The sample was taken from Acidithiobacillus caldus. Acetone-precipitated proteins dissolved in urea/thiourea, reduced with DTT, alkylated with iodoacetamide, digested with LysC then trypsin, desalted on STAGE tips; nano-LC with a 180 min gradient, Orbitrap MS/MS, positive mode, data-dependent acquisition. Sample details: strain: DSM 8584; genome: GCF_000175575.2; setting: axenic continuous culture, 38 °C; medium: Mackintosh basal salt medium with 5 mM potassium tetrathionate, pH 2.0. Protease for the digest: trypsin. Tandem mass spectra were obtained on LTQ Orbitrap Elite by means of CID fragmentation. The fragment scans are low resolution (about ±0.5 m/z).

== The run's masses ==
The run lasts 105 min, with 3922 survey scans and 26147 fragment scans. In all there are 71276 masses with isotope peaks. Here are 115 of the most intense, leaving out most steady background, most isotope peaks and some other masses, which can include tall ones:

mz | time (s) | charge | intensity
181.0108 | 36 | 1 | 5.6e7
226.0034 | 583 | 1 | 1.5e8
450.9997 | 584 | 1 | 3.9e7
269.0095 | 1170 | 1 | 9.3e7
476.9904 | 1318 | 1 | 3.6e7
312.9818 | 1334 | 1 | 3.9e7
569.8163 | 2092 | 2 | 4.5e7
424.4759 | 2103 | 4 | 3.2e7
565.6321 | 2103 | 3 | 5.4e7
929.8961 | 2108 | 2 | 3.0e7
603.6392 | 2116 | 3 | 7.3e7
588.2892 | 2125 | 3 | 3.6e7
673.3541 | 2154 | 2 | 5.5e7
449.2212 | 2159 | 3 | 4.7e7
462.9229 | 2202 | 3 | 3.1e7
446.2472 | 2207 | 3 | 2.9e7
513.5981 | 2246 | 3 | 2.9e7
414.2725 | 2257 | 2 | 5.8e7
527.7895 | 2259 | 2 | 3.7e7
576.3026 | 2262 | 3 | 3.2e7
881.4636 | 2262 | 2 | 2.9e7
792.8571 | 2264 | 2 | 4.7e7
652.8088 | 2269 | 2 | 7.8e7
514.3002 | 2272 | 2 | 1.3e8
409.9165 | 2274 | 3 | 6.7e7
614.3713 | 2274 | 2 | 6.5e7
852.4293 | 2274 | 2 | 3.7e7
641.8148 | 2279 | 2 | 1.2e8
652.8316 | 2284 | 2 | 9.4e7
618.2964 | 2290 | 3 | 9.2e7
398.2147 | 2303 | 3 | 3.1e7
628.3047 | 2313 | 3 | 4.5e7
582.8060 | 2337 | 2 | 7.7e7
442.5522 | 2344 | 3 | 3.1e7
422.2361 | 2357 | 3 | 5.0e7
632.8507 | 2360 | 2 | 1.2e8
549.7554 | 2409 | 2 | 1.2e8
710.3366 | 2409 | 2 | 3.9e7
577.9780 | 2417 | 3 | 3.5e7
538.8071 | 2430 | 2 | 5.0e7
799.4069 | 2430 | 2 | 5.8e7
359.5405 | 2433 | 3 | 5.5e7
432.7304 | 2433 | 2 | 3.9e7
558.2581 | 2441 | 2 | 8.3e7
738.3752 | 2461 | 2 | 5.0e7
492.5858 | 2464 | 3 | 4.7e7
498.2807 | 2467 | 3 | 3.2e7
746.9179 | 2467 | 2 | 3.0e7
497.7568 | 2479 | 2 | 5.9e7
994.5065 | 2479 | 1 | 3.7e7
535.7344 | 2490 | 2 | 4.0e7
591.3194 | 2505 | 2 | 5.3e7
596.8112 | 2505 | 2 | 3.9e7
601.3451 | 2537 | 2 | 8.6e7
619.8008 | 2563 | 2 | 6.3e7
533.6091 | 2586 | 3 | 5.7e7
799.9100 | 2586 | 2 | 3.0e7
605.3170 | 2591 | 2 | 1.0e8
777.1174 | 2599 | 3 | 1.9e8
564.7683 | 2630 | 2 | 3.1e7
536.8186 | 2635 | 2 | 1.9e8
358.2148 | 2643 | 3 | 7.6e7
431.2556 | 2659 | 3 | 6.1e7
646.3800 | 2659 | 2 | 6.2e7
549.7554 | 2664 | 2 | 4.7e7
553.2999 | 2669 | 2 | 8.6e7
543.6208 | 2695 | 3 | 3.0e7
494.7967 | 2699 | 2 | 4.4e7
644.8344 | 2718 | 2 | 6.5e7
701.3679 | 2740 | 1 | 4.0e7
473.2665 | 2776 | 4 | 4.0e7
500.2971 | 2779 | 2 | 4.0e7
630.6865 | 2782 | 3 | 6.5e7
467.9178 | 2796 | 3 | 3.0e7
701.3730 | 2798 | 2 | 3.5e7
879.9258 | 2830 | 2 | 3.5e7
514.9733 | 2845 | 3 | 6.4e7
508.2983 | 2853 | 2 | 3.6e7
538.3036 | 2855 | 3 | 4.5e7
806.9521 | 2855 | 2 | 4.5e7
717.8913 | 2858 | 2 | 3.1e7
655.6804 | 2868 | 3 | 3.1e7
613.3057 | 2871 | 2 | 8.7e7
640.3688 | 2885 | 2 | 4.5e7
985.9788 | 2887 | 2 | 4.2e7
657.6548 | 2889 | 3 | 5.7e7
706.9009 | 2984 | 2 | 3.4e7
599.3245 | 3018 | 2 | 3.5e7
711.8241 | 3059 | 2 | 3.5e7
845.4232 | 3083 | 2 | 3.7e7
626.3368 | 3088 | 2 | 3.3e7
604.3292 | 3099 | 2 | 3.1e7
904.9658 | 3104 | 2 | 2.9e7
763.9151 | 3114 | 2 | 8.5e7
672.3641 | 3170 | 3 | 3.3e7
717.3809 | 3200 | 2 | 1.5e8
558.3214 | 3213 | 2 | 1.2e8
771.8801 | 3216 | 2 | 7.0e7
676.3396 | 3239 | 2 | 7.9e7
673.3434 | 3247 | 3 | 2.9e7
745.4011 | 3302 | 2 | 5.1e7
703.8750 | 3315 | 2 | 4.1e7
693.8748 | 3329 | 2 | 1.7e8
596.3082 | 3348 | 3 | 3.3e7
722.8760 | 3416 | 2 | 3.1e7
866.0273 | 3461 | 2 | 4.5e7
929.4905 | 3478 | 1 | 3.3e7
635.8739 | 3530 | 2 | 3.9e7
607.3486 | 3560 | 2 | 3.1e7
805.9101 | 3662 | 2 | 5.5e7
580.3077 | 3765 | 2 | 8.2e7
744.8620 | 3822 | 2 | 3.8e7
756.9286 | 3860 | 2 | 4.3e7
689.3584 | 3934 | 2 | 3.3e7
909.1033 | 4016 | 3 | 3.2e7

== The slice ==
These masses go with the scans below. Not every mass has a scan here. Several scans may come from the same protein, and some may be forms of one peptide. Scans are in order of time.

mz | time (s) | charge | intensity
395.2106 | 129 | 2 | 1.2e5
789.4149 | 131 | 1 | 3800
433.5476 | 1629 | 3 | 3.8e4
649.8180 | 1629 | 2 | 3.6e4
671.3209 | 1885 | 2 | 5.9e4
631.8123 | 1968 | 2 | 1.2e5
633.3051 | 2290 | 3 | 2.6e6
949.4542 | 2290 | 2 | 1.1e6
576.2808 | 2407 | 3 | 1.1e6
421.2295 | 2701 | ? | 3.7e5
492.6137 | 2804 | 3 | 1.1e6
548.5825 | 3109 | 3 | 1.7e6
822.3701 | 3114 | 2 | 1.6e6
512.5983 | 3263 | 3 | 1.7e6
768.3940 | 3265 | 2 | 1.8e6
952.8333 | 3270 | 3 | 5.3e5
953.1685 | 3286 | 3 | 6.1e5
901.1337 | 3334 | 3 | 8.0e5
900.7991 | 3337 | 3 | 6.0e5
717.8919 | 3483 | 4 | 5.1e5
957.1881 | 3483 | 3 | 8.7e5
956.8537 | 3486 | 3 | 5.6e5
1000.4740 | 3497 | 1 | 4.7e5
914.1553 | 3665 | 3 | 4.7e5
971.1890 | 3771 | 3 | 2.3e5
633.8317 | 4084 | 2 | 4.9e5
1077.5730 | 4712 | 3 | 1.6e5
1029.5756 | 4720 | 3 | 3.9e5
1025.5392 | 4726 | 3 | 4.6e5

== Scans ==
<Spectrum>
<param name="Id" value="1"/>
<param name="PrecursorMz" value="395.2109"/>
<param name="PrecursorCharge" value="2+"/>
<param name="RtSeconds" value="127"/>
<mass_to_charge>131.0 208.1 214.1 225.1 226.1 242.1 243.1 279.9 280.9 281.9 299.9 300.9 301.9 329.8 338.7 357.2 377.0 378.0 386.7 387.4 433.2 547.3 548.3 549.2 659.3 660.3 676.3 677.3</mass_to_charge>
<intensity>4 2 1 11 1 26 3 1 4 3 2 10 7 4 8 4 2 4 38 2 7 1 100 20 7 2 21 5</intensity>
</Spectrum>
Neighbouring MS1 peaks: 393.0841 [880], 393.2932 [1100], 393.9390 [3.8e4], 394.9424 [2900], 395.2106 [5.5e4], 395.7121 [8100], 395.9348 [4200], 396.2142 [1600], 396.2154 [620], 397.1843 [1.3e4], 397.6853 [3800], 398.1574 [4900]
Identified fragments: 548.3 = y5 | 386.7 = prec-H2O^2 | 242.1 = b2 | 676.3 = y6 | 549.2 = y5 isotope | 225.1 = b2-NH3 | 338.7 = y6^2 | 659.3 = y6-NH3 | 433.2 = y4 | 677.3 = y6 isotope | 357.2 = b3 | 208.1 = y4-H2O^2 | 660.3 = y6-NH3 isotope | 214.1 = a2
Proposed sequence: IQDTNAK 0.98
From: Porin (BAE27_04575, A0A1E7YPG6)

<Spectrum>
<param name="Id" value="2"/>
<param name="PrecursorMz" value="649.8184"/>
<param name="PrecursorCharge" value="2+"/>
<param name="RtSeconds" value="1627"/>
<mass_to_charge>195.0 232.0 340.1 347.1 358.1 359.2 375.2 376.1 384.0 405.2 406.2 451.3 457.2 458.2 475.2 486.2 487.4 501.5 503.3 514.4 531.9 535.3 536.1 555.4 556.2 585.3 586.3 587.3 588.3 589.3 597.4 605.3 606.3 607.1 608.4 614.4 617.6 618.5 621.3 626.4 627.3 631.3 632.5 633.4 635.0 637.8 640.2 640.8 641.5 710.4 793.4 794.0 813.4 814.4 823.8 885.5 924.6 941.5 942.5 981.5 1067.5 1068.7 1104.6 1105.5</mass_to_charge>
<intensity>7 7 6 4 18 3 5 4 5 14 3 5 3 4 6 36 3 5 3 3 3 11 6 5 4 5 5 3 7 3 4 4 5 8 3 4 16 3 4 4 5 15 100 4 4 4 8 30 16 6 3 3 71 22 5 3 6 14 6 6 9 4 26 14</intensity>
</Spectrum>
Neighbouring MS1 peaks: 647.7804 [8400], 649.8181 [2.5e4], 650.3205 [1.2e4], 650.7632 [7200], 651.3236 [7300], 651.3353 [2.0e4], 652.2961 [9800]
Identified fragments: 813.4 = y7 | 486.2 = b4 | 640.8 = prec-H2O^2 | 1104.6 = y9 | 814.4 = y7 isotope | 358.1 = b3 | 1105.5 = y9 isotope | 941.5 = y8 | 1067.5 = b9 | 195.0 = b2 | 588.3 = y5 | 232.0 = y2 | 340.1 = b3-H2O | 942.5 = y8 isotope | 475.2 = y4 | 1068.7 = b9 isotope | 621.3 = y10^2 | 347.1 = y3 | 359.2 = b3 isotope | 457.2 = y4-H2O | 589.3 = y5 isotope
Proposed sequence: GHYQPQLQDGR 0.99
From: a variant or close relative of Porin (BAE27_04575, A0A1E7YPG6)

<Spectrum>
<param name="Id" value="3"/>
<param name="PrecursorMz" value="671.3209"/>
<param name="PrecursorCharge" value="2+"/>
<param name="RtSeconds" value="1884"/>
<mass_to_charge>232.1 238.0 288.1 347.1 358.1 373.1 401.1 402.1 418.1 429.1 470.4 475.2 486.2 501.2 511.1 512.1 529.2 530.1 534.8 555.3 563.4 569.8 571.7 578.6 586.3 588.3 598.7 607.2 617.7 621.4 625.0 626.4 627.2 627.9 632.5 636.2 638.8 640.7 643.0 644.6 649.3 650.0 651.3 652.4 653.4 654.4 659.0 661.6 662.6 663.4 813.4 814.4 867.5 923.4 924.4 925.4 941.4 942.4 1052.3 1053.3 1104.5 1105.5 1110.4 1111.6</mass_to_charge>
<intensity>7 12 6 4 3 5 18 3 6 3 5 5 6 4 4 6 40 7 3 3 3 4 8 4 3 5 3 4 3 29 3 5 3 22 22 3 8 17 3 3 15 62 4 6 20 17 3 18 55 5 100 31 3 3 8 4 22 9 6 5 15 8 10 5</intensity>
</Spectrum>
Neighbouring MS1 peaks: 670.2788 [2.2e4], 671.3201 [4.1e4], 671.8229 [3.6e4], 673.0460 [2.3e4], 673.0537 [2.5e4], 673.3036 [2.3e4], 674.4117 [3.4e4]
Against scan 2, this peptide measures about 43.01 Da heavier. Recurring here: scan 2's y2, y3, y4, y5, y7, y8, y9 and y10^2. Shifted by that mass: that scan's b2 to 238.0, b3 to 401.1, b4 to 529.2, b9 to 1110.4.
Identified fragments: 813.4 = y7 | 662.6 = prec-H2O^2 | 529.2 = b4 | 814.4 = y7 isotope | 621.4 = y10^2 | 941.4 = y8 | 401.1 = b3 | 1104.5 = y9 | 238.0 = b2 | 1110.4 = b9 | 942.4 = y8 isotope | 1105.5 = y9 isotope | 924.4 = y8-NH3 | 530.1 = b4 isotope | 232.1 = y2 | 512.1 = b4-NH3 | 475.2 = y4 | 588.3 = y5 | 626.4 = b5 | 373.1 = a3 | 1111.6 = b9 isotope | 511.1 = b4-H2O | 925.4 = y8-NH3 isotope | 347.1 = y3 | 501.2 = a4 | 867.5 = b7 | 923.4 = y8-H2O | 402.1 = b3 isotope
Proposed sequence: (carb)-GHYQPQLQDGR 0.85; else other 0.15
From: a variant or close relative of Porin (BAE27_04575, A0A1E7YPG6)

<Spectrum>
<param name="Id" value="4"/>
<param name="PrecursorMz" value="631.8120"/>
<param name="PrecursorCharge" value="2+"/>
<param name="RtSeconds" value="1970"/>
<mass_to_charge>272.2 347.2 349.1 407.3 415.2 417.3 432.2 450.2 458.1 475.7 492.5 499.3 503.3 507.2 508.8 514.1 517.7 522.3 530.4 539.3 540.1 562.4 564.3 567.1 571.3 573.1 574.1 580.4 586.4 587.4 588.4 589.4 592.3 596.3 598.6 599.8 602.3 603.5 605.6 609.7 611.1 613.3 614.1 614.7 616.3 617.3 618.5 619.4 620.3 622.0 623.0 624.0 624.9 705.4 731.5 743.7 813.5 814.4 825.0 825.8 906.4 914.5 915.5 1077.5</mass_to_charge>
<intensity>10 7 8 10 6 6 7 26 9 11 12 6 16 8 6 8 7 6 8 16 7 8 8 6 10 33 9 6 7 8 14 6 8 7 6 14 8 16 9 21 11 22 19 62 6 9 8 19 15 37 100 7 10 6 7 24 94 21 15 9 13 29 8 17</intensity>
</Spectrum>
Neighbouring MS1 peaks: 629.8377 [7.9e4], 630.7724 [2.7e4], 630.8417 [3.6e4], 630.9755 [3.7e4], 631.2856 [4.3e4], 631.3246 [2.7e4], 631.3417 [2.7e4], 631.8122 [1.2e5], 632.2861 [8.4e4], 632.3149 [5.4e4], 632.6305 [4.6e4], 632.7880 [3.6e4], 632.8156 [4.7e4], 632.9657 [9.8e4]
Identified fragments: 623.0 = prec-H2O^2 | 813.5 = y7 | 914.5 = y8 | 450.2 = b4 | 814.4 = y7 isotope | 1077.5 = y9 | 603.5 = y10^2 | 539.3 = y9^2 | 588.4 = y5 | 571.3 = y5-NH3 | 407.3 = y7^2 | 349.1 = b3 | 915.5 = y8 isotope | 347.2 = y3 | 432.2 = b4-H2O | 589.4 = y5 isotope
Proposed sequence: GQYTPQLQDGR 0.99
From: Porin (BAE27_04575, A0A1E7YPG6)

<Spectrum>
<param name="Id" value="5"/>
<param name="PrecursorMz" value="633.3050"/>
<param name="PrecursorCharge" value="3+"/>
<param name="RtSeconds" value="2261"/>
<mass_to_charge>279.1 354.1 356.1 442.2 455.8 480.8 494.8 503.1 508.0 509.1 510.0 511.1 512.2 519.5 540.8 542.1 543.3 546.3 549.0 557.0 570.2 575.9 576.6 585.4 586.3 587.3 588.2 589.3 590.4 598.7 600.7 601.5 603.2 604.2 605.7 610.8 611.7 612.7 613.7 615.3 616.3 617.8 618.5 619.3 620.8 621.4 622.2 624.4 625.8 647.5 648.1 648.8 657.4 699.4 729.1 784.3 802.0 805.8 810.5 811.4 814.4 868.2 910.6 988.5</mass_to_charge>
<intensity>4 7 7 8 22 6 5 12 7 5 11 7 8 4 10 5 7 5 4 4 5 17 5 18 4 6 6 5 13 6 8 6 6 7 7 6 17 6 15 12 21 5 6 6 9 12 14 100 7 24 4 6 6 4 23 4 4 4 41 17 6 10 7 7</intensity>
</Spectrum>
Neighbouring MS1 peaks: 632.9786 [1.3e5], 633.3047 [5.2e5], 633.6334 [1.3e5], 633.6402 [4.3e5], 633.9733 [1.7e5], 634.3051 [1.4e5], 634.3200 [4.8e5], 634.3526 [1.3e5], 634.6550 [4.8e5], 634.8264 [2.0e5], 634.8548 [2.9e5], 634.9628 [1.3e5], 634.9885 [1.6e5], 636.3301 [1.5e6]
Identified fragments: 810.5 = y13^2 | 647.5 = y11^2 | 729.1 = y12^2 | 455.8 = y8^2 | 585.4 = y5 | 590.4 = y10^2 | 868.2 = y14^2 | 540.8 = y13^3 | 600.7 = b9^2 | 442.2 = b3 | 910.6 = y8 | 988.5 = b7 | 543.3 = b8^2 | 657.4 = b10^2 | 587.3 = b4-H2O | 586.3 = y5 isotope | 699.4 = y6 | 279.1 = b2
Proposed sequence: YDYYNRLPNNPAQNR 0.99
From: a variant or close relative of Porin (BAE27_04575, A0A1E7YPG6)

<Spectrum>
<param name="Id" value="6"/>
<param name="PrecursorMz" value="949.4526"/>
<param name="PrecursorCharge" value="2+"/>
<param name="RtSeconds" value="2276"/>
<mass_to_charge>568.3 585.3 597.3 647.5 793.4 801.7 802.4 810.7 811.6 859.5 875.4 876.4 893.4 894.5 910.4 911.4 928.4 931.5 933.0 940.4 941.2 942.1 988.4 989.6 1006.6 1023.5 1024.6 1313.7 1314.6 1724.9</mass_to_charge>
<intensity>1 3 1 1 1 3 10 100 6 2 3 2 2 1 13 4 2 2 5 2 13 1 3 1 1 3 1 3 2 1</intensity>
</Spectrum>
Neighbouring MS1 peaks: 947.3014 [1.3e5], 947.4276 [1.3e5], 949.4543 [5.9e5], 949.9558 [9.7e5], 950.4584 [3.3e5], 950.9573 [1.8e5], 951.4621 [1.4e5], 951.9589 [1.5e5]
The same neutral mass as scan 5, at another charge and at about the same time. Shared peaks include that scan's b7, y5, y8 and y13^2.
Identified fragments: 810.7 = y13^2 | 910.4 = y8 | 941.2 = prec-NH3^2 | 802.4 = y13-NH3^2 | 911.4 = y8 isotope | 875.4 = b6 | 1023.5 = y9 | 585.3 = y5 | 988.4 = b7 | 1313.7 = b10 | 1314.6 = b10 isotope | 876.4 = b6 isotope | 989.6 = b7 isotope | 1024.6 = y9 isotope
Proposed sequence: YDYYNRLPNNPAQNR 0.90
From: a variant or close relative of Porin (BAE27_04575, A0A1E7YPG6)

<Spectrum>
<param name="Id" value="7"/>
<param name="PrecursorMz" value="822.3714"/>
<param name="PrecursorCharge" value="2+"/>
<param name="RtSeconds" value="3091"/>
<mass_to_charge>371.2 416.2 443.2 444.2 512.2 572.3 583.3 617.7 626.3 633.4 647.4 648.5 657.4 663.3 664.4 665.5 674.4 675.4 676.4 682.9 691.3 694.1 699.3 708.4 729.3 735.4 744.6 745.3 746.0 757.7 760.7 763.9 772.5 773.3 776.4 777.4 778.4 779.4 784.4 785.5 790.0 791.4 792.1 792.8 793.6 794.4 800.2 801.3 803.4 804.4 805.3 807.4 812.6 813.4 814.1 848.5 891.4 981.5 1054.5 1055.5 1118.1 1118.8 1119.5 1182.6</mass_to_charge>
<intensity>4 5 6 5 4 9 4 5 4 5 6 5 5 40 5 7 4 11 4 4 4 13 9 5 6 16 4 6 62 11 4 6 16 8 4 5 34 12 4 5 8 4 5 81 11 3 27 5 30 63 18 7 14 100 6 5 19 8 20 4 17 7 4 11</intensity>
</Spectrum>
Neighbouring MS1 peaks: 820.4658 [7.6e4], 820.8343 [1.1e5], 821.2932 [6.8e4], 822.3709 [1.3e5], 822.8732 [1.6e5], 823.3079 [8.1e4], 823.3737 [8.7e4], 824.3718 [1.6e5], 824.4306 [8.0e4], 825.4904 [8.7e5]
Identified fragments: 813.4 = prec-H2O^2 | 663.3 = y5 | 778.4 = y6 | 1054.5 = y8 | 891.4 = y7 | 735.4 = b7-H2O | 694.1 = y11^2 | 779.4 = y6 isotope | 1182.6 = y9 | 572.3 = b6-H2O | 981.5 = b9 | 443.2 = y3 | 848.5 = b8-H2O | 664.4 = y5 isotope | 1055.5 = y8 isotope
Proposed sequence: EGAGFQYLDGYMHR 0.99
From: a variant or close relative of Porin (BAE27_04575, A0A1E7YPG6)

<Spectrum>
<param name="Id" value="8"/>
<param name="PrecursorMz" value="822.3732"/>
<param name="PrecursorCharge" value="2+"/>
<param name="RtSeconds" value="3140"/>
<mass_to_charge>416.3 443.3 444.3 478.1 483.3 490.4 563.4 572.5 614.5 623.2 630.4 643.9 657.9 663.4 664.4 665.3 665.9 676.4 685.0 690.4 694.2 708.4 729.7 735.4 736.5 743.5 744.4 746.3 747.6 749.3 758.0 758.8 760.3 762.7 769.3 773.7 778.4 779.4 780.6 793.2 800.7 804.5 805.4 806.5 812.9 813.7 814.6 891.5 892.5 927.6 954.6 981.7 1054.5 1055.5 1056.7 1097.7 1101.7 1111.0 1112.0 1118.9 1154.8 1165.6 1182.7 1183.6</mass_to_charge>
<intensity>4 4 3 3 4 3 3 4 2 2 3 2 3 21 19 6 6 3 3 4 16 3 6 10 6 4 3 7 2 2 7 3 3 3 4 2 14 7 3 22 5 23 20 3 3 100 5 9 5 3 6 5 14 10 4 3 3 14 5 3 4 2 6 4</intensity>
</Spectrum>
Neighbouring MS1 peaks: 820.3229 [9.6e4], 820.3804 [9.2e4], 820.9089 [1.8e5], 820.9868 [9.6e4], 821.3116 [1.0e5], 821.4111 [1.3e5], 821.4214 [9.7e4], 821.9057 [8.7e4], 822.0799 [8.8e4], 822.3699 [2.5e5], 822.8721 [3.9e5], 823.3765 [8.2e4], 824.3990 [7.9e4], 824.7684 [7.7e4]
Same precursor as scan 7. Shared peaks include scan 7's y3, y5, y6, y7, y8, y9 and y11^2.
Identified fragments: 813.7 = prec-H2O^2 | 663.4 = y5 | 694.2 = y11^2 | 778.4 = y6 | 1054.5 = y8 | 735.4 = b7-H2O | 1055.5 = y8 isotope | 891.5 = y7 | 779.4 = y6 isotope | 736.5 = b7-H2O isotope | 1182.7 = y9 | 892.5 = y7 isotope | 443.3 = y3 | 1165.6 = y9-NH3
Proposed sequence: EGAGFQYLDGYMHR 0.99
From: a variant or close relative of Porin (BAE27_04575, A0A1E7YPG6)

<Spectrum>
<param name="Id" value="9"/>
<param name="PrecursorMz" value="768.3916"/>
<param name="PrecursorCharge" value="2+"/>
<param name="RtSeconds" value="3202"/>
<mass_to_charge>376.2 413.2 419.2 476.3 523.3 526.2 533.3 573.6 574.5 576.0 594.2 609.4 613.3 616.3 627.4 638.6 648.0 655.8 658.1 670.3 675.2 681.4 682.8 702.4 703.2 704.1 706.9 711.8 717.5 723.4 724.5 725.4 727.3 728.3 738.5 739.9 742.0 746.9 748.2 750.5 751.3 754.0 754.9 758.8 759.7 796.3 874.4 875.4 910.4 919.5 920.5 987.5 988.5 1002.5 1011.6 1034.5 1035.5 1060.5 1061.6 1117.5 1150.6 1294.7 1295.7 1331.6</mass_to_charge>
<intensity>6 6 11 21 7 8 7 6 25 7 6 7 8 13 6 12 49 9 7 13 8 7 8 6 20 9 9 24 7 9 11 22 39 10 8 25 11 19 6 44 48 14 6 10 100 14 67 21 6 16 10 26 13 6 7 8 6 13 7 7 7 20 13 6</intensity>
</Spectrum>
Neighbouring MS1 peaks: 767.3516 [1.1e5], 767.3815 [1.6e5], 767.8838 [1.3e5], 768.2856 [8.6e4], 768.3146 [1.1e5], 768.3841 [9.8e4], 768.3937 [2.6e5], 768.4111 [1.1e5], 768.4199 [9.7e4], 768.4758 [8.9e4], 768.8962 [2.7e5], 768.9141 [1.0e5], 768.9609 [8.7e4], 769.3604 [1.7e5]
Identified fragments: 759.7 = prec-H2O^2 | 874.4 = y8 | 648.0 = y12^2 | 727.3 = y7 | 987.5 = y9 | 711.8 = y13^2 | 476.3 = y4 | 875.4 = y8 isotope | 1294.7 = y12 | 1295.7 = y12 isotope | 1060.5 = b10 | 670.3 = y6 | 988.5 = y9 isotope | 419.2 = y3 | 728.3 = y7 isotope | 613.3 = y5 | 576.0 = y10^2 | 1150.6 = y10 | 1117.5 = b11 | 1061.6 = b10 isotope
Proposed sequence: LQGSYIFGGHGPFR 0.99
From: Porin (BAE27_04575, A0A1E7YPG6)

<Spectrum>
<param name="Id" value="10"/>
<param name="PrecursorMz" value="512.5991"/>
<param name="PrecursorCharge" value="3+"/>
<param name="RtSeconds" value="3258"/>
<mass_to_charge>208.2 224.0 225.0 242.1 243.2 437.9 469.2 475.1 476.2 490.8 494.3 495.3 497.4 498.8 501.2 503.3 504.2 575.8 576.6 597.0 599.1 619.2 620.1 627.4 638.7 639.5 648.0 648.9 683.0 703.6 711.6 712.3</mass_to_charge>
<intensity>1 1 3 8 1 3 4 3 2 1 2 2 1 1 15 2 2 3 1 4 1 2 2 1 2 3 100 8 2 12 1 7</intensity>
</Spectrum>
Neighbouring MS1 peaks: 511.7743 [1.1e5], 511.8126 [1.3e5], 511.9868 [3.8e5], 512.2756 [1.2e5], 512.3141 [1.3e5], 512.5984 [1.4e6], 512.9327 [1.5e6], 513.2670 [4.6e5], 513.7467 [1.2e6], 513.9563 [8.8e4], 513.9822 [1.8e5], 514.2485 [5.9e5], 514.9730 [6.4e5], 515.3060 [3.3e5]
Identified fragments: 648.0 = y12^2 | 242.1 = b2 | 225.0 = b2-NH3 | 475.1 = y13^3 | 437.9 = y8^2 | 575.8 = y10^2
Proposed sequence: LQGSYIFGGHGPFR 0.99
From: Porin (BAE27_04575, A0A1E7YPG6)

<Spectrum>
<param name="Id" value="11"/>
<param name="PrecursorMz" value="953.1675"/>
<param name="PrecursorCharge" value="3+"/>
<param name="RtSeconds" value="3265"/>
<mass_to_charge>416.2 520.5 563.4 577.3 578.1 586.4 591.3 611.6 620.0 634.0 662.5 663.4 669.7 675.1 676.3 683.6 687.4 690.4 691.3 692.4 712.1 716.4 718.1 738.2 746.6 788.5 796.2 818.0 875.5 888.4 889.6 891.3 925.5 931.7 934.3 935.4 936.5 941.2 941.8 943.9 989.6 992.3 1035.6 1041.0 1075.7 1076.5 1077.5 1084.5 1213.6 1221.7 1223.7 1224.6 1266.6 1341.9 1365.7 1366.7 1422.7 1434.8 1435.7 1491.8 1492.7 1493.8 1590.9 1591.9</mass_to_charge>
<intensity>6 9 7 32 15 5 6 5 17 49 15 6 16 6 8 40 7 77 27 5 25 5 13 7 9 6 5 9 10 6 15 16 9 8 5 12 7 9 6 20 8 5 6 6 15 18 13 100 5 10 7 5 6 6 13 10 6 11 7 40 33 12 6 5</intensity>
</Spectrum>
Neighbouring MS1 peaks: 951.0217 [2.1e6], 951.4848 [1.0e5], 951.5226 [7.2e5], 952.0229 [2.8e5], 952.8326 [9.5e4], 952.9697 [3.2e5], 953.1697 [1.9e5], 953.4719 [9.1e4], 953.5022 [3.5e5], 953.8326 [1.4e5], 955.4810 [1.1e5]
Identified fragments: 1084.5 = y20^2 | 690.4 = b6 | 634.0 = b11^2 | 683.6 = b12^2 | 577.3 = b10^2 | 691.3 = b6 isotope | 712.1 = b13^2 | 1076.5 = y10 | 891.3 = b16^2 | 1075.7 = y20-H2O^2 | 1077.5 = y10 isotope | 1365.7 = b12 | 935.4 = b17^2 | 875.5 = y8 | 1366.7 = b12 isotope | 1221.7 = b23^2 | 520.5 = b9^2 | 818.0 = b15^2 | 989.6 = y9 | 687.4 = y6 | 1223.7 = y11 | 563.4 = a5 | 1422.7 = b13 | 788.5 = y7 | 591.3 = b5 | 1035.6 = b19^2 | 1266.6 = b11 | 1224.6 = y11 isotope | 586.4 = y5 | 992.3 = b18^2
Proposed sequence: RYISAVPHDNLVGPN(deam)FSNSTTGIIQR 0.70; else RYISAVPHDNLVGPNFSNSTTGIIQR isolated at M+1 0.20
From: Porin (BAE27_04575, A0A1E7YPG6)

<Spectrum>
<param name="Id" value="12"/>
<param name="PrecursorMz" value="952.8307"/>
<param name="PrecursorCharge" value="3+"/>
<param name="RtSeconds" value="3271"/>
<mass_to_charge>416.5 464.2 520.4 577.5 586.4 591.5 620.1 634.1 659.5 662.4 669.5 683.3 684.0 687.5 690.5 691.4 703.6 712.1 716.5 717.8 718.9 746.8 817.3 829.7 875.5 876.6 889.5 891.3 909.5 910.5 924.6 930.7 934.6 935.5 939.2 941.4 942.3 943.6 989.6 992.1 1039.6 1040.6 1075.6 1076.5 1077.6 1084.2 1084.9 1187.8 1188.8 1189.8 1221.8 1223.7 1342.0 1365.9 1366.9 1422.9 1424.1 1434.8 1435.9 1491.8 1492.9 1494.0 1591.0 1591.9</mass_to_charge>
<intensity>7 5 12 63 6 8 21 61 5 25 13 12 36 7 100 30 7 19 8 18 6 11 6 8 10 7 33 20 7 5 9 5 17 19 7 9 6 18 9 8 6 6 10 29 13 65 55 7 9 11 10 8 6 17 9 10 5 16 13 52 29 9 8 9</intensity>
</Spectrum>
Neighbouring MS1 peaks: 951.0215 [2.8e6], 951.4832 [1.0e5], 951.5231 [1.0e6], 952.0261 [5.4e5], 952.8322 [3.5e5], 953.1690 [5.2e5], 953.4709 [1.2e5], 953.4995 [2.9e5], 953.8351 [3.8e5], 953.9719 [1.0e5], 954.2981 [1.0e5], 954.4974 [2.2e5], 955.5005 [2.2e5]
Identified fragments: 690.5 = b6 | 1084.2 = y20^2 | 577.5 = b10^2 | 634.1 = b11^2 | 1491.8 = y14 | 691.4 = b6 isotope | 1492.9 = y14 isotope | 1076.5 = y10 or b20-H2O^2 | 662.4 = a6 | 891.3 = b16^2 | 712.1 = b13^2 | 717.8 = y13^2 | 1365.9 = b12 | 934.6 = b17^2 | 1434.8 = y13 | 1435.9 = y13 isotope | 669.5 = y12^2 or y6-H2O | 520.4 = b4 or b9^2 | 683.3 = b12^2 | 746.8 = y14^2 | 1422.9 = b13 | 875.5 = y8 | 1591.9 = y15 isotope | 924.6 = b8 | 1366.9 = b12 isotope | 989.6 = y9 | 1591.0 = y15 | 1223.7 = y11 | 591.5 = b5 | 416.5 = y3 | 687.5 = y6 | 876.6 = y8 isotope | 909.5 = y17^2 | 586.4 = y5 | 1039.6 = b9 | 1424.1 = b13 isotope
Proposed sequence: RYISAVPHDNLVGPNFSNSTTGIIQR 0.99
From: Porin (BAE27_04575, A0A1E7YPG6)

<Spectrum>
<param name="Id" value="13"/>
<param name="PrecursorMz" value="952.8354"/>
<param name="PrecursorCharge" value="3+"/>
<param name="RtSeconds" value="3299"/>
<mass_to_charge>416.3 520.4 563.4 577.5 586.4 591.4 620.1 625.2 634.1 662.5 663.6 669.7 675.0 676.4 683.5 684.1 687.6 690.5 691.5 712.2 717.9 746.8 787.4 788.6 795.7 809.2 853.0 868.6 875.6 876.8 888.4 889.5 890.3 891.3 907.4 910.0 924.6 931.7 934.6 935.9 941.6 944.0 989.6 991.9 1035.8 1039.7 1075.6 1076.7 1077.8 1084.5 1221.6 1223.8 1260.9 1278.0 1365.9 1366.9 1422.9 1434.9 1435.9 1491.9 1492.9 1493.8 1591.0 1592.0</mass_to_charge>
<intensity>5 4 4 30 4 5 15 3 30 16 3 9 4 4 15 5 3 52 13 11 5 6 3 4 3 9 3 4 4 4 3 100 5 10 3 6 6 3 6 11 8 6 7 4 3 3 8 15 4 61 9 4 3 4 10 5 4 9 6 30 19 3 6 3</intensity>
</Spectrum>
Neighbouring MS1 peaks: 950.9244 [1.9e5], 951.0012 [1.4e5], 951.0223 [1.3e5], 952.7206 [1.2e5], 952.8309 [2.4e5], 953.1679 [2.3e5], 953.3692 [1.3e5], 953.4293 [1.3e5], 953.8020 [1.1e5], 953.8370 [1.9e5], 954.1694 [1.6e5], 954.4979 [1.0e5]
Same precursor as scan 12 and at about the same time. Recurring here: that scan's y8, y9, y11, y13, y13^2, y14, y15 and y20^2.
Identified fragments: 1084.5 = y20^2 | 690.5 = b6 | 634.1 = b11^2 | 1491.9 = y14 | 577.5 = b10^2 | 1492.9 = y14 isotope | 662.5 = a6 | 1076.7 = y10 | 683.5 = b12^2 | 691.5 = b6 isotope | 712.2 = b13^2 | 1365.9 = b12 | 891.3 = b16^2 | 1221.6 = b23^2 | 1434.9 = y13 | 669.7 = y12^2 | 989.6 = y9 | 1435.9 = y13 isotope | 1591.0 = y15 | 924.6 = b8 | 934.6 = b17^2 | 717.9 = y13^2 | 1366.9 = b12 isotope | 591.4 = b5 | 520.4 = b4 | 1278.0 = b24^2 | 875.6 = y8 | 586.4 = y5 | 1422.9 = b13 | 1077.8 = y10 isotope | 788.6 = y7 | 1223.8 = y11 | 687.6 = y6 | 1039.7 = b9 | 1592.0 = y15 isotope
Proposed sequence: RYISAVPHDNLVGPNFSNSTTGIIQR 0.99
From: Porin (BAE27_04575, A0A1E7YPG6)

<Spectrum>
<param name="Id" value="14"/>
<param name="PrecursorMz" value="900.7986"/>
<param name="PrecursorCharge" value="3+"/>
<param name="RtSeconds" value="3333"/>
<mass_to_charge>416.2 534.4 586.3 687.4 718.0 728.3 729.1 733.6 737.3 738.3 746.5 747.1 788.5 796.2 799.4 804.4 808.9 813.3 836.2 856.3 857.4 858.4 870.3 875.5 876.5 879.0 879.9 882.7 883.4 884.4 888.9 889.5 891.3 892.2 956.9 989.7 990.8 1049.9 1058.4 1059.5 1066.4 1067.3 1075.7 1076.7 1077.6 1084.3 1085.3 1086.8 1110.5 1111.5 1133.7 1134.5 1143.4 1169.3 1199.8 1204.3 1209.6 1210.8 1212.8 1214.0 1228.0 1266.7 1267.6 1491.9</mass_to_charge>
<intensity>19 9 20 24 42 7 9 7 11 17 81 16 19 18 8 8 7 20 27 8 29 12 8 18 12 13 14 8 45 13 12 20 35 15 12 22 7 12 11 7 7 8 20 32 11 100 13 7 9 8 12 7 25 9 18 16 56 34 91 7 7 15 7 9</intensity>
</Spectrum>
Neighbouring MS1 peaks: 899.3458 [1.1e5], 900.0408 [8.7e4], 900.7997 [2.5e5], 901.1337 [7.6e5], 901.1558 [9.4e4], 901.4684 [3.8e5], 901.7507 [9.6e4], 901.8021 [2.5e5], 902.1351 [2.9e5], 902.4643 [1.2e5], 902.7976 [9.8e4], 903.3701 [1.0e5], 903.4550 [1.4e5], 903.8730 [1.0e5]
Compared with scan 12, the neutral mass is about 156.10 Da lighter. Recurring here: that scan's y3, y5, y6, y8, y13^2, y14, y14^2 and y20^2. Shifted by that mass, divided by the ion's charge: scan 12's b6 to 534.4 (b5 here), b9 to 883.4 (b8 here), b12 to 1209.6 (b11 here), b13 to 1266.7 (b12 here), b16^2 to 813.3 (b15^2 here).
Identified fragments: 1084.3 = y20^2 | 1212.8 = y23^2 | 746.5 = y14^2 | 1209.6 = b11 | 883.4 = b8 | 718.0 = y13^2 | 1210.8 = b11 isotope | 1076.7 = y10 | 1143.4 = b22^2 | 687.4 = y6 | 813.3 = b15^2 | 586.3 = y5 | 788.5 = y7 | 416.2 = y3 | 1199.8 = b23^2 | 796.2 = y15^2 | 875.5 = y8 | 1266.7 = b12 | 884.4 = b8 isotope | 876.5 = y8 isotope | 1133.7 = y21^2 | 956.9 = b18^2 | 1077.6 = y10 isotope | 1491.9 = y14 | 1110.5 = b10 | 1169.3 = y22^2 | 534.4 = b5 | 856.3 = b16^2 | 1267.6 = b12 isotope | 1086.8 = b21^2 | 808.9 = y23^3
Proposed sequence: YISAVPHDNLVGPNFSNSTTGIIQR 0.99
From: Porin (BAE27_04575, A0A1E7YPG6)

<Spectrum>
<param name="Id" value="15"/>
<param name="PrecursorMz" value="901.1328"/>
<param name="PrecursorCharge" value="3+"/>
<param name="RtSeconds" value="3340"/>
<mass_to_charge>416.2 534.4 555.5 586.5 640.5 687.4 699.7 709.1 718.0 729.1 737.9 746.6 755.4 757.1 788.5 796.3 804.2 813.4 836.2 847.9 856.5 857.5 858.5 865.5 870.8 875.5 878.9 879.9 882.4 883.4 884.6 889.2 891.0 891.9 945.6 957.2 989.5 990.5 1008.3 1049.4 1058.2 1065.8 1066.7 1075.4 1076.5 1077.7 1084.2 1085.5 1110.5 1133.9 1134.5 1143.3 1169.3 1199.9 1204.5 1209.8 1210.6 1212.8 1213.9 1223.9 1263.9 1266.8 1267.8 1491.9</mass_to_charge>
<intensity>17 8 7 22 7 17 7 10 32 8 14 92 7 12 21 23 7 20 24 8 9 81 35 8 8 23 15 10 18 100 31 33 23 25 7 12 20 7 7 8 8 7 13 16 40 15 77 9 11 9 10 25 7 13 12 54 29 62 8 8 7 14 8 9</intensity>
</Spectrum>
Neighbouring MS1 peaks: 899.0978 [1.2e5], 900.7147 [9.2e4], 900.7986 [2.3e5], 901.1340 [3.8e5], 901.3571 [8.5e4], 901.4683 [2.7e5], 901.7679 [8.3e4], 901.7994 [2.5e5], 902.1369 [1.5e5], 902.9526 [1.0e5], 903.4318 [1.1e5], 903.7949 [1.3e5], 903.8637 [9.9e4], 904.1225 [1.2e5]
Identified fragments: 883.4 = b8 | 746.6 = y14^2 | 857.5 = y8-H2O | 1084.2 = y20^2 | 1212.8 = y23^2 | 1076.5 = y10 | 858.5 = y8-H2O isotope | 718.0 = y13^2 | 884.6 = b8 isotope | 1143.3 = b22^2 | 796.3 = y15^2 | 875.5 = y8 | 586.5 = y5 | 788.5 = y7 | 813.4 = b15^2 | 989.5 = y9 | 687.4 = y6 | 416.2 = y3 | 1199.9 = b23^2 | 957.2 = b18^2 | 1110.5 = b10 | 1134.5 = b22-NH3^2 or b22-H2O^2 | 1133.9 = y21^2 | 1491.9 = y14 | 856.5 = b16^2 | 534.4 = b5 | 1058.2 = b20^2 | 1263.9 = b24^2 | 1169.3 = y22^2 | 990.5 = y9 isotope
Proposed sequence: YISAVPHDNLVGPNFSNSTTGIIQR isolated at M+1 0.90
From: Porin (BAE27_04575, A0A1E7YPG6)

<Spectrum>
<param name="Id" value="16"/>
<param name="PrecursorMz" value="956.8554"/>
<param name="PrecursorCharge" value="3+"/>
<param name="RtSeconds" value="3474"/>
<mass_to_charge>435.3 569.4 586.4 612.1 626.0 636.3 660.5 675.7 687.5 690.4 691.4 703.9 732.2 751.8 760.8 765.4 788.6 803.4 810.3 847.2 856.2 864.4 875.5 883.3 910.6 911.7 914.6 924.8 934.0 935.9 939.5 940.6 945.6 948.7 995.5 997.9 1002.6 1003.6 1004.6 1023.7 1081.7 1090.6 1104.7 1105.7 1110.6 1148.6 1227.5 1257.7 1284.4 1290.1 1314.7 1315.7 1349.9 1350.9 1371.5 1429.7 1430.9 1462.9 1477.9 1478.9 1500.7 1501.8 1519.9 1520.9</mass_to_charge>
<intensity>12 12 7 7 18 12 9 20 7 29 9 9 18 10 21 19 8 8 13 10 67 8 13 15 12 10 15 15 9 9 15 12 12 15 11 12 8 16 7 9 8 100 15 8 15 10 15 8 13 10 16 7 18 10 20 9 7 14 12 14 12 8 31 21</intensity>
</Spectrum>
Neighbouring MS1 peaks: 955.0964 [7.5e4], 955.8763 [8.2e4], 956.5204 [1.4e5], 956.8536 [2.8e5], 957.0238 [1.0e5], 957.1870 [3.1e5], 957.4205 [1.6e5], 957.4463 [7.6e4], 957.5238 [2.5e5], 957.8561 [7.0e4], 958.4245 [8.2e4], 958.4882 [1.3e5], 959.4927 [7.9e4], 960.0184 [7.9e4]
Identified fragments: 1090.6 = y20^2 | 856.2 = b24^3 | 1519.9 = y14 | 690.4 = b6 | 760.8 = y14^2 | 1520.9 = y14 isotope | 675.7 = b12^2 | 732.2 = y13^2 | 626.0 = b11^2 | 1349.9 = b12 | 1003.6 = y9 | 883.3 = b16^2 | 1227.5 = b23^2 | 1104.7 = y10 | 1462.9 = y13 | 875.5 = y8 | 810.3 = y15^2 | 569.4 = y5-NH3 or b10^2 | 997.9 = b18^2 | 1350.9 = b12 isotope | 1023.7 = b9 | 691.4 = b6 isotope | 703.9 = b13^2 | 788.6 = y7 | 1105.7 = y10 isotope | 586.4 = y5 | 687.5 = y6 | 1004.6 = y9 isotope
Proposed sequence: KYVEAVPHVNLVGPNFTQSTTGIIQR 0.99
From: a variant or close relative of Porin (BAE27_04575, A0A1E7YPG6)

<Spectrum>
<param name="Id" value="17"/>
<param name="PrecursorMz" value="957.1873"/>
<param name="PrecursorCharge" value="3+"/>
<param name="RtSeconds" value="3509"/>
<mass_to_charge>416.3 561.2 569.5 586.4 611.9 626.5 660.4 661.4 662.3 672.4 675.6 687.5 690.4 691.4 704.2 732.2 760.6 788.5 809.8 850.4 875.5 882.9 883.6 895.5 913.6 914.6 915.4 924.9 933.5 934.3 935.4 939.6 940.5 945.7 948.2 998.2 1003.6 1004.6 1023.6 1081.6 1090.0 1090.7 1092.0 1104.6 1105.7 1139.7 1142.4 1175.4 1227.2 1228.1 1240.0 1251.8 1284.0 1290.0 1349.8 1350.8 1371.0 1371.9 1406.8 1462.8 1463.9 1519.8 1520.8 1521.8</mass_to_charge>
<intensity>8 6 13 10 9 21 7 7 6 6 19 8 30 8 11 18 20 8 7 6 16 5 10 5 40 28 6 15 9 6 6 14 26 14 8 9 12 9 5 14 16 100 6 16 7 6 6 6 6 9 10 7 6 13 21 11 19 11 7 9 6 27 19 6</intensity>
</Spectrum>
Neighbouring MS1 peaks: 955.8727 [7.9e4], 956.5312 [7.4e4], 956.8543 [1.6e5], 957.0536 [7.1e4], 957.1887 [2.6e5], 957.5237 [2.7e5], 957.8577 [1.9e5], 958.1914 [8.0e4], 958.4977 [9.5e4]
Identified fragments: 690.4 = b6 | 1519.8 = y14 | 1349.8 = b12 | 760.6 = y14^2 | 1371.0 = y25^2 | 1520.8 = y14 isotope | 675.6 = b12^2 | 732.2 = y13^2 | 875.5 = y8 | 1090.0 = y20^2 | 1104.6 = y10 | 569.5 = b10^2 | 1003.6 = y9 | 1350.8 = b12 isotope | 704.2 = b13^2 | 1240.0 = y23^2 | 586.4 = y5 | 933.5 = b17^2 | 1462.8 = y13 | 1004.6 = y9 isotope | 416.3 = y3 | 788.5 = y7 | 687.5 = y6 | 691.4 = b6 isotope | 1406.8 = b13 | 1105.7 = y10 isotope | 1251.8 = y11 | 1175.4 = y22^2 | 672.4 = b6-H2O | 1463.9 = y13 isotope | 1227.2 = b23^2 | 1139.7 = y21^2 | 882.9 = b16^2 | 1023.6 = b9
Proposed sequence: KYVEAVPHVNLVGPNFTQSTTGIIQR isolated at M+1 0.35; else KYVEAVPHVNLVGPN(deam)FTQSTTGIIQR 0.35; else KYVEAVPHVN(deam)LVGPNFTQSTTGIIQR 0.10; else KYVEAVPHVNLVGPNFTQ(deam)STTGIIQR 0.05; else other 0.15
From: a variant or close relative of Porin (BAE27_04575, A0A1E7YPG6)

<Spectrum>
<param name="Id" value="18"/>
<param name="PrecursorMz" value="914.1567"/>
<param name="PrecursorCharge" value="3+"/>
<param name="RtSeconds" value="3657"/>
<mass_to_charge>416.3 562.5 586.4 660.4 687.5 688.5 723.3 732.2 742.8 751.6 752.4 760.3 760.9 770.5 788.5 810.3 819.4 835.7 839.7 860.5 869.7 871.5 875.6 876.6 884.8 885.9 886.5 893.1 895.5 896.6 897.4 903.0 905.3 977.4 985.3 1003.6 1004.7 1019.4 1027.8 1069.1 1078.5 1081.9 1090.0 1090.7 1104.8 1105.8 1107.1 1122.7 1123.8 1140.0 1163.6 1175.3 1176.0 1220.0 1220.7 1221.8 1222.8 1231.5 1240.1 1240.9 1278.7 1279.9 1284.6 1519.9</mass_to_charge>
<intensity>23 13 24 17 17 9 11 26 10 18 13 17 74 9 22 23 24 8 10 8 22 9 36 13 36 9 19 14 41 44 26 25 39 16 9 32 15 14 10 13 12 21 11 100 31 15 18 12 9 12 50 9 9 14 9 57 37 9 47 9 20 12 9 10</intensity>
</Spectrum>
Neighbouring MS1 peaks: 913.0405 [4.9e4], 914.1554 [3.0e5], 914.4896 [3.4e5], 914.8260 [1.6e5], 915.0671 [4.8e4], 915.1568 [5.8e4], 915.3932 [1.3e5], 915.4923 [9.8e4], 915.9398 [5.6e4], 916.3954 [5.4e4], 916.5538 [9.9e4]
Compared with scan 16, the neutral mass is about 128.10 Da lighter. The peaks in common include that scan's y5, y6, y7, y8, y9, y10, y13^2 and y14. Shifted by that mass: scan 16's b9 to 895.5 (b8 here), b12 to 1221.8 (b11 here).
Identified fragments: 1221.8 = b11 | 1240.1 = y23^2 | 895.5 = b8 | 1222.8 = b11 isotope | 875.6 = y8 | 1003.6 = y9 | 1104.8 = y10 | 732.2 = y13^2 | 586.4 = y5 | 416.3 = y3 | 869.7 = b16^2 | 788.5 = y7 | 1278.7 = b12 | 751.6 = y14-H2O^2 | 687.5 = y6 | 760.3 = y21^3 or y14^2 | 977.4 = b18^2 | 1004.7 = y9 isotope | 1105.8 = y10 isotope | 1220.0 = b23^2 | 876.6 = y8 isotope | 1069.1 = b20-H2O^2 | 1140.0 = y21^2 | 1279.9 = b12 isotope | 1122.7 = b10 | 1027.8 = b19^2 | 1519.9 = y14 | 1123.8 = b10 isotope | 1175.3 = y22^2 | 770.5 = y7-H2O
Proposed sequence: YVEAVPHVNLVGPNFTQSTTGIIQR 0.99
From: a variant or close relative of Porin (BAE27_04575, A0A1E7YPG6)

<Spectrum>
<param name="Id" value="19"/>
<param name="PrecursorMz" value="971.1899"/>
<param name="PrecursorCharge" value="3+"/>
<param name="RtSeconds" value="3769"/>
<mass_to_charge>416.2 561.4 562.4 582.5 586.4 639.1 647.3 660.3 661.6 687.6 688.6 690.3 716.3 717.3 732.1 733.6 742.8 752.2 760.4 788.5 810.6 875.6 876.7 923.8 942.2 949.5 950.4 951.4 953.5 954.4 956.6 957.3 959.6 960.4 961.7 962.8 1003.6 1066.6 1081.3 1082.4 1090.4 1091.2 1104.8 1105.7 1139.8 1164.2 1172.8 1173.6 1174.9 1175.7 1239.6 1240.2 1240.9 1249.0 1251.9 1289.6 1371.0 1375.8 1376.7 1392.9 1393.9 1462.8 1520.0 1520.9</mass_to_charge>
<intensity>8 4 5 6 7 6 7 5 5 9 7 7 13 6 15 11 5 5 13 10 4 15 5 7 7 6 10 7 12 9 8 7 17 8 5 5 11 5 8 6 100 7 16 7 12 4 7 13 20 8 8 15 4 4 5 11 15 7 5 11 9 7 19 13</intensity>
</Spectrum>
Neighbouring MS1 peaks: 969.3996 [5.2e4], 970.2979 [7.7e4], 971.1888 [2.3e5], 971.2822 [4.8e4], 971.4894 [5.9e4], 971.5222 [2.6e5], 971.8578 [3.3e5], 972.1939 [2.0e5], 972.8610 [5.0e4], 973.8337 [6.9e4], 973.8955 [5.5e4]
Compared with scan 16, the neutral mass is about 43.00 Da heavier. The peaks in common include scan 16's y7, y8, y9, y10, y13, y13^2, y14 and y20^2. Shifted by that mass, divided by the ion's charge: that scan's b6 to 733.6, b9 to 1066.6, b12 to 1392.9, b23^2 to 1249.0.
Identified fragments: 1090.4 = y20^2 | 1520.0 = y14 | 1104.8 = y10 | 1371.0 = y25^2 | 875.6 = y8 | 732.1 = y13^2 | 760.4 = y21^3 or y14^2 | 1520.9 = y14 isotope | 1139.8 = y21^2 | 1392.9 = b12 | 1289.6 = y24^2 | 1003.6 = y9 | 733.6 = b6 | 788.5 = y7 | 1393.9 = b12 isotope | 687.6 = y6 | 1081.3 = y20-H2O^2 | 1239.6 = y23^2 or b23-H2O^2 | 1105.7 = y10 isotope | 586.4 = y5 | 1462.8 = y13 | 1375.8 = b12-NH3 | 923.8 = y17^2 | 876.7 = y8 isotope | 1251.9 = y11 | 1066.6 = b9 | 1376.7 = b12-NH3 isotope | 1249.0 = b23^2
Proposed sequence: (carb)-KYVEAVPHVNLVGPNFTQSTTGIIQR 0.85; else other 0.15
From: a variant or close relative of Porin (BAE27_04575, A0A1E7YPG6)

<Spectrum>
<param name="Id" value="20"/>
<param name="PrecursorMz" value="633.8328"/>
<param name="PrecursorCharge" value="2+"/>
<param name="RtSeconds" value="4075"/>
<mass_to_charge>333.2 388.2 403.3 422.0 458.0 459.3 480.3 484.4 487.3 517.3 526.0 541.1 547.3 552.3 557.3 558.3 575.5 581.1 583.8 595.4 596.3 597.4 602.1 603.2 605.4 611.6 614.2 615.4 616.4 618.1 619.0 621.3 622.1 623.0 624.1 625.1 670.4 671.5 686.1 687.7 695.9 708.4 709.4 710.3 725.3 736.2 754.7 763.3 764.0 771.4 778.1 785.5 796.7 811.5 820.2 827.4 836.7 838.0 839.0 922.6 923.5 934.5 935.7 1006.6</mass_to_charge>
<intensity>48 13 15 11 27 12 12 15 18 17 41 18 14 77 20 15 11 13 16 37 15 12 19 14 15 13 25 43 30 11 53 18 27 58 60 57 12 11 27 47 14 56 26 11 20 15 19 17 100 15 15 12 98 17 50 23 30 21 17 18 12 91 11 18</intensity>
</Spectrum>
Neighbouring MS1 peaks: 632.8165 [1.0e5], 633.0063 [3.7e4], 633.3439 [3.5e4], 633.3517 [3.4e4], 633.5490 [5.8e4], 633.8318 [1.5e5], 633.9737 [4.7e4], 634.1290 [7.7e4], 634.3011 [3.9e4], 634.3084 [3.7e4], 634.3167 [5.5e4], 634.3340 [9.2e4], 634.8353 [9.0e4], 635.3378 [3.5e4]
Identified fragments: 934.5 = b8 | 552.3 = y9^2 | 708.4 = y5 | 333.2 = y2 | 595.4 = y4 | 709.4 = y5 isotope | 1006.6 = y8 | 403.3 = a4 | 596.3 = y4 isotope | 935.7 = b8 isotope
Proposed sequence: YPGIQLFDWK 0.99
From: Porin (BAE27_04575, A0A1E7YPG6)

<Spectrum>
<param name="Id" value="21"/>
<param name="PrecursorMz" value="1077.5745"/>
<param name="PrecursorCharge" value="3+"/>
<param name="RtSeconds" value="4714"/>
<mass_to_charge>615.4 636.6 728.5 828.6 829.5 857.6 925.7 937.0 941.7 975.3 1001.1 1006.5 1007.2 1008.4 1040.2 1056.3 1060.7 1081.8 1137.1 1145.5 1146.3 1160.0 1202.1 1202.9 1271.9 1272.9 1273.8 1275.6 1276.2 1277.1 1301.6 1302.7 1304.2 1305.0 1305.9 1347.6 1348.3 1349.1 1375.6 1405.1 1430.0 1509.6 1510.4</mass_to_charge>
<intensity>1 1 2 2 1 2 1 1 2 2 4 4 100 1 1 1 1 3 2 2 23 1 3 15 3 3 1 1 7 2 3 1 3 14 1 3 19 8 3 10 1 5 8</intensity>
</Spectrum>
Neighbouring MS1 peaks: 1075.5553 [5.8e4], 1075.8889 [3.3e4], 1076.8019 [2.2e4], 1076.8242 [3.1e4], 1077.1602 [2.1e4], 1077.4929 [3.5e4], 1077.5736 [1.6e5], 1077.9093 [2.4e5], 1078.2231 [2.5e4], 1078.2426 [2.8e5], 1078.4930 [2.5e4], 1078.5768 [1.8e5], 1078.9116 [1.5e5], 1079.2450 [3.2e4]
Identified fragments: 1509.6 = y28^2 | 1304.2 = y24^2 | 1347.6 = y25^2 | 1202.1 = y22^2 | 1271.9 = y11 | 975.3 = y18^2 | 1145.5 = y21^2
Proposed sequence: NVPLISGFIEPDVFAMAGTPAEIYNPALKR 0.90
From: Porin (BAE27_04575, A0A1E7YPG6)

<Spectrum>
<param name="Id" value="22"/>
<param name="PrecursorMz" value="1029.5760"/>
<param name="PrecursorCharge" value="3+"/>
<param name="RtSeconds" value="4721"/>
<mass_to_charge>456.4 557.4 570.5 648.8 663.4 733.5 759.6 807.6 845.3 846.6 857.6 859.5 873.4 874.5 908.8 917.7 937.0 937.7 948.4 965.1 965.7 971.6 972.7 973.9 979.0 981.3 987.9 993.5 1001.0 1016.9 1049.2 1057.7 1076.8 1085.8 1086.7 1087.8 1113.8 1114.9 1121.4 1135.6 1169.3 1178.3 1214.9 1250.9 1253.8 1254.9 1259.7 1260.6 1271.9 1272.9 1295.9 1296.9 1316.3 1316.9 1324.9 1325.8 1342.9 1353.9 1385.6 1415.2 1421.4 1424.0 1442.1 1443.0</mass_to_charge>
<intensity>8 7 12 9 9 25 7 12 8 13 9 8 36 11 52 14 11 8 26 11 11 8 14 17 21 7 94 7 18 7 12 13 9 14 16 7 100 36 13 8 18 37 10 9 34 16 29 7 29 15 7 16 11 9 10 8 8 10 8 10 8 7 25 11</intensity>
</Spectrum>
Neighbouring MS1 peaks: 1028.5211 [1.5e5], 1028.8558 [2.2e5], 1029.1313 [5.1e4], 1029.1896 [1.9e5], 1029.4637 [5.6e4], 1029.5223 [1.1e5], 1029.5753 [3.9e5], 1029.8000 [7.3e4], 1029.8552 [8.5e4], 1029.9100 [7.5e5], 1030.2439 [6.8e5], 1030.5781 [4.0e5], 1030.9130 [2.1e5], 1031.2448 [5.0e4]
Identified fragments: 1113.8 = y10 | 987.9 = b19^2 | 908.8 = b17^2 | 873.4 = b16^2 | 1114.9 = y10 isotope | 1253.8 = y12-H2O | 1271.9 = y12 | 733.5 = y6 | 1254.9 = y12-H2O isotope | 1296.9 = b12 | 1272.9 = y12 isotope | 1085.8 = b21^2 | 917.7 = y8 | 846.6 = y7 or y16^2 | 1121.4 = b22^2 | 1057.7 = y20-H2O^2 | 570.5 = y5 | 807.6 = b15^2 | 1316.3 = b25^2 or y25-H2O^2 | 937.0 = b18^2 | 1214.9 = y11 | 1324.9 = y13-H2O | 1076.8 = b21-H2O^2 | 1325.8 = y13-H2O isotope | 1421.4 = y27-H2O^2 | 456.4 = y4 | 937.7 = b9-H2O | 1342.9 = y13 | 557.4 = y10^2 | 1016.9 = y9
Proposed sequence: KVPLISGFIEPDVFAMAGTPVAIYNPVLK 0.90
From: a variant or close relative of Porin (BAE27_04575, A0A1E7YPG6)

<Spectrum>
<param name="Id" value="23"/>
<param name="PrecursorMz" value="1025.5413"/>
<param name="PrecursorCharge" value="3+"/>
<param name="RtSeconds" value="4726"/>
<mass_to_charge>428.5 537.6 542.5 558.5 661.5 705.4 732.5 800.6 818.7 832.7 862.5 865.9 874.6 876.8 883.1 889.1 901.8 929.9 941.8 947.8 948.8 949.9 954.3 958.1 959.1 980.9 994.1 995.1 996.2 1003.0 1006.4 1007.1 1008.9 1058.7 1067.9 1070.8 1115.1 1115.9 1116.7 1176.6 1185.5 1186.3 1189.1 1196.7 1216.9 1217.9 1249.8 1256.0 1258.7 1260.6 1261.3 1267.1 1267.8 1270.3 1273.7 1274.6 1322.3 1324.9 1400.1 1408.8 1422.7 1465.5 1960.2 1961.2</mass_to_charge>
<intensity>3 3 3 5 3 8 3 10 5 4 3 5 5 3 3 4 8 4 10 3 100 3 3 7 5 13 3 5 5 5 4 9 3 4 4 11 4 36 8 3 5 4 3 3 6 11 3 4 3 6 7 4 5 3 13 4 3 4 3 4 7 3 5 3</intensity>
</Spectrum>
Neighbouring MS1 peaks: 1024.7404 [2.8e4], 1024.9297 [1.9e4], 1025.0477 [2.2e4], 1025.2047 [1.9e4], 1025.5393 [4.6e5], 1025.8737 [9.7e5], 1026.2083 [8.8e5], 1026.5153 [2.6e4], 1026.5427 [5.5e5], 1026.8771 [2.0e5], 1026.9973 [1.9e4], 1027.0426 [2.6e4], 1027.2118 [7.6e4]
Identified fragments: 1115.9 = y10 | 980.9 = b19^2 | 1273.7 = y12 | 1070.8 = b10 | 941.8 = b9 | 800.6 = b15^2 or y7-H2O | 705.4 = y6 | 901.8 = b17^2 | 1116.7 = y10 isotope | 1216.9 = y11 | 558.5 = y10^2 | 818.7 = y7 | 1960.2 = b19 | 1256.0 = y12-H2O | 1274.6 = y12 isotope | 1058.7 = y20-H2O^2 | 1067.9 = y20^2 | 428.5 = y4 | 542.5 = y5 | 537.6 = b5 | 947.8 = y8 | 1961.2 = b19 isotope
Proposed sequence: NVPLISGFIEPDVFAMAGTPAEIYNPALK 0.90
From: Porin (BAE27_04575, A0A1E7YPG6)

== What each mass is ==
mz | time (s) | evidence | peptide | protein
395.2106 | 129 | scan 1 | IQDTNAK | Porin (A0A1E7YPG6)
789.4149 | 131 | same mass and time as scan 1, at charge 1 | IQDTNAK | Porin (A0A1E7YPG6)
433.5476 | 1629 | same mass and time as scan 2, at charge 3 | GHYQPQLQDGR | a variant or close relative of Porin (A0A1E7YPG6)
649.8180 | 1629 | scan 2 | GHYQPQLQDGR | a variant or close relative of Porin (A0A1E7YPG6)
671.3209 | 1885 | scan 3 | (carb)-GHYQPQLQDGR | a variant or close relative of Porin (A0A1E7YPG6)
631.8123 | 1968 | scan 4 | GQYTPQLQDGR | Porin (A0A1E7YPG6)
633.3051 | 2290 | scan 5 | YDYYNRLPNNPAQNR | a variant or close relative of Porin (A0A1E7YPG6)
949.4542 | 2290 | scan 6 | YDYYNRLPNNPAQNR | a variant or close relative of Porin (A0A1E7YPG6)
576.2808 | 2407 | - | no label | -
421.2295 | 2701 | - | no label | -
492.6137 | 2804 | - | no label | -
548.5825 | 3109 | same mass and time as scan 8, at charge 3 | EGAGFQYLDGYMHR | a variant or close relative of Porin (A0A1E7YPG6)
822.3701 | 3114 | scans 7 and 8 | EGAGFQYLDGYMHR | a variant or close relative of Porin (A0A1E7YPG6)
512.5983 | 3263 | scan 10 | LQGSYIFGGHGPFR | Porin (A0A1E7YPG6)
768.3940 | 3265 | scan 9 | LQGSYIFGGHGPFR | Porin (A0A1E7YPG6)
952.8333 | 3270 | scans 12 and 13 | RYISAVPHDNLVGPNFSNSTTGIIQR | Porin (A0A1E7YPG6)
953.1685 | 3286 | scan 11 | RYISAVPHDNLVGPN(deam)FSNSTTGIIQR (modification uncertain) | Porin (A0A1E7YPG6)
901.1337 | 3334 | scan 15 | YISAVPHDNLVGPNFSNSTTGIIQR isolated at M+1 | Porin (A0A1E7YPG6)
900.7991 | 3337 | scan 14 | YISAVPHDNLVGPNFSNSTTGIIQR | Porin (A0A1E7YPG6)
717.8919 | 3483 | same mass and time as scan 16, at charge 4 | KYVEAVPHVNLVGPNFTQSTTGIIQR | a variant or close relative of Porin (A0A1E7YPG6)
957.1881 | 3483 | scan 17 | KYVEAVPHVNLVGPNFTQSTTGIIQR isolated at M+1 (modification uncertain) | a variant or close relative of Porin (A0A1E7YPG6)
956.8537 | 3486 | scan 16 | KYVEAVPHVNLVGPNFTQSTTGIIQR | a variant or close relative of Porin (A0A1E7YPG6)
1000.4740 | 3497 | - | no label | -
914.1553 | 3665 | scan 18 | YVEAVPHVNLVGPNFTQSTTGIIQR | a variant or close relative of Porin (A0A1E7YPG6)
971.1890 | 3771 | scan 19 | (carb)-KYVEAVPHVNLVGPNFTQSTTGIIQR | a variant or close relative of Porin (A0A1E7YPG6)
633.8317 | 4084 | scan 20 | YPGIQLFDWK | Porin (A0A1E7YPG6)
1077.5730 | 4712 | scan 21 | NVPLISGFIEPDVFAMAGTPAEIYNPALKR | Porin (A0A1E7YPG6)
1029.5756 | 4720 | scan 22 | KVPLISGFIEPDVFAMAGTPVAIYNPVLK | a variant or close relative of Porin (A0A1E7YPG6)
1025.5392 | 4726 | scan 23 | NVPLISGFIEPDVFAMAGTPAEIYNPALK | Porin (A0A1E7YPG6)

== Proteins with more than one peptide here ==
- Scans 1, 2, 3, 4, 5, 6, 7, 8, 9, 10, 11, 12, 13, 14, 15, 16, 17, 18, 19, 20, 21, 22 and 23: 14 peptides of Porin (BAE27_04575, A0A1E7YPG6) or of its close relatives.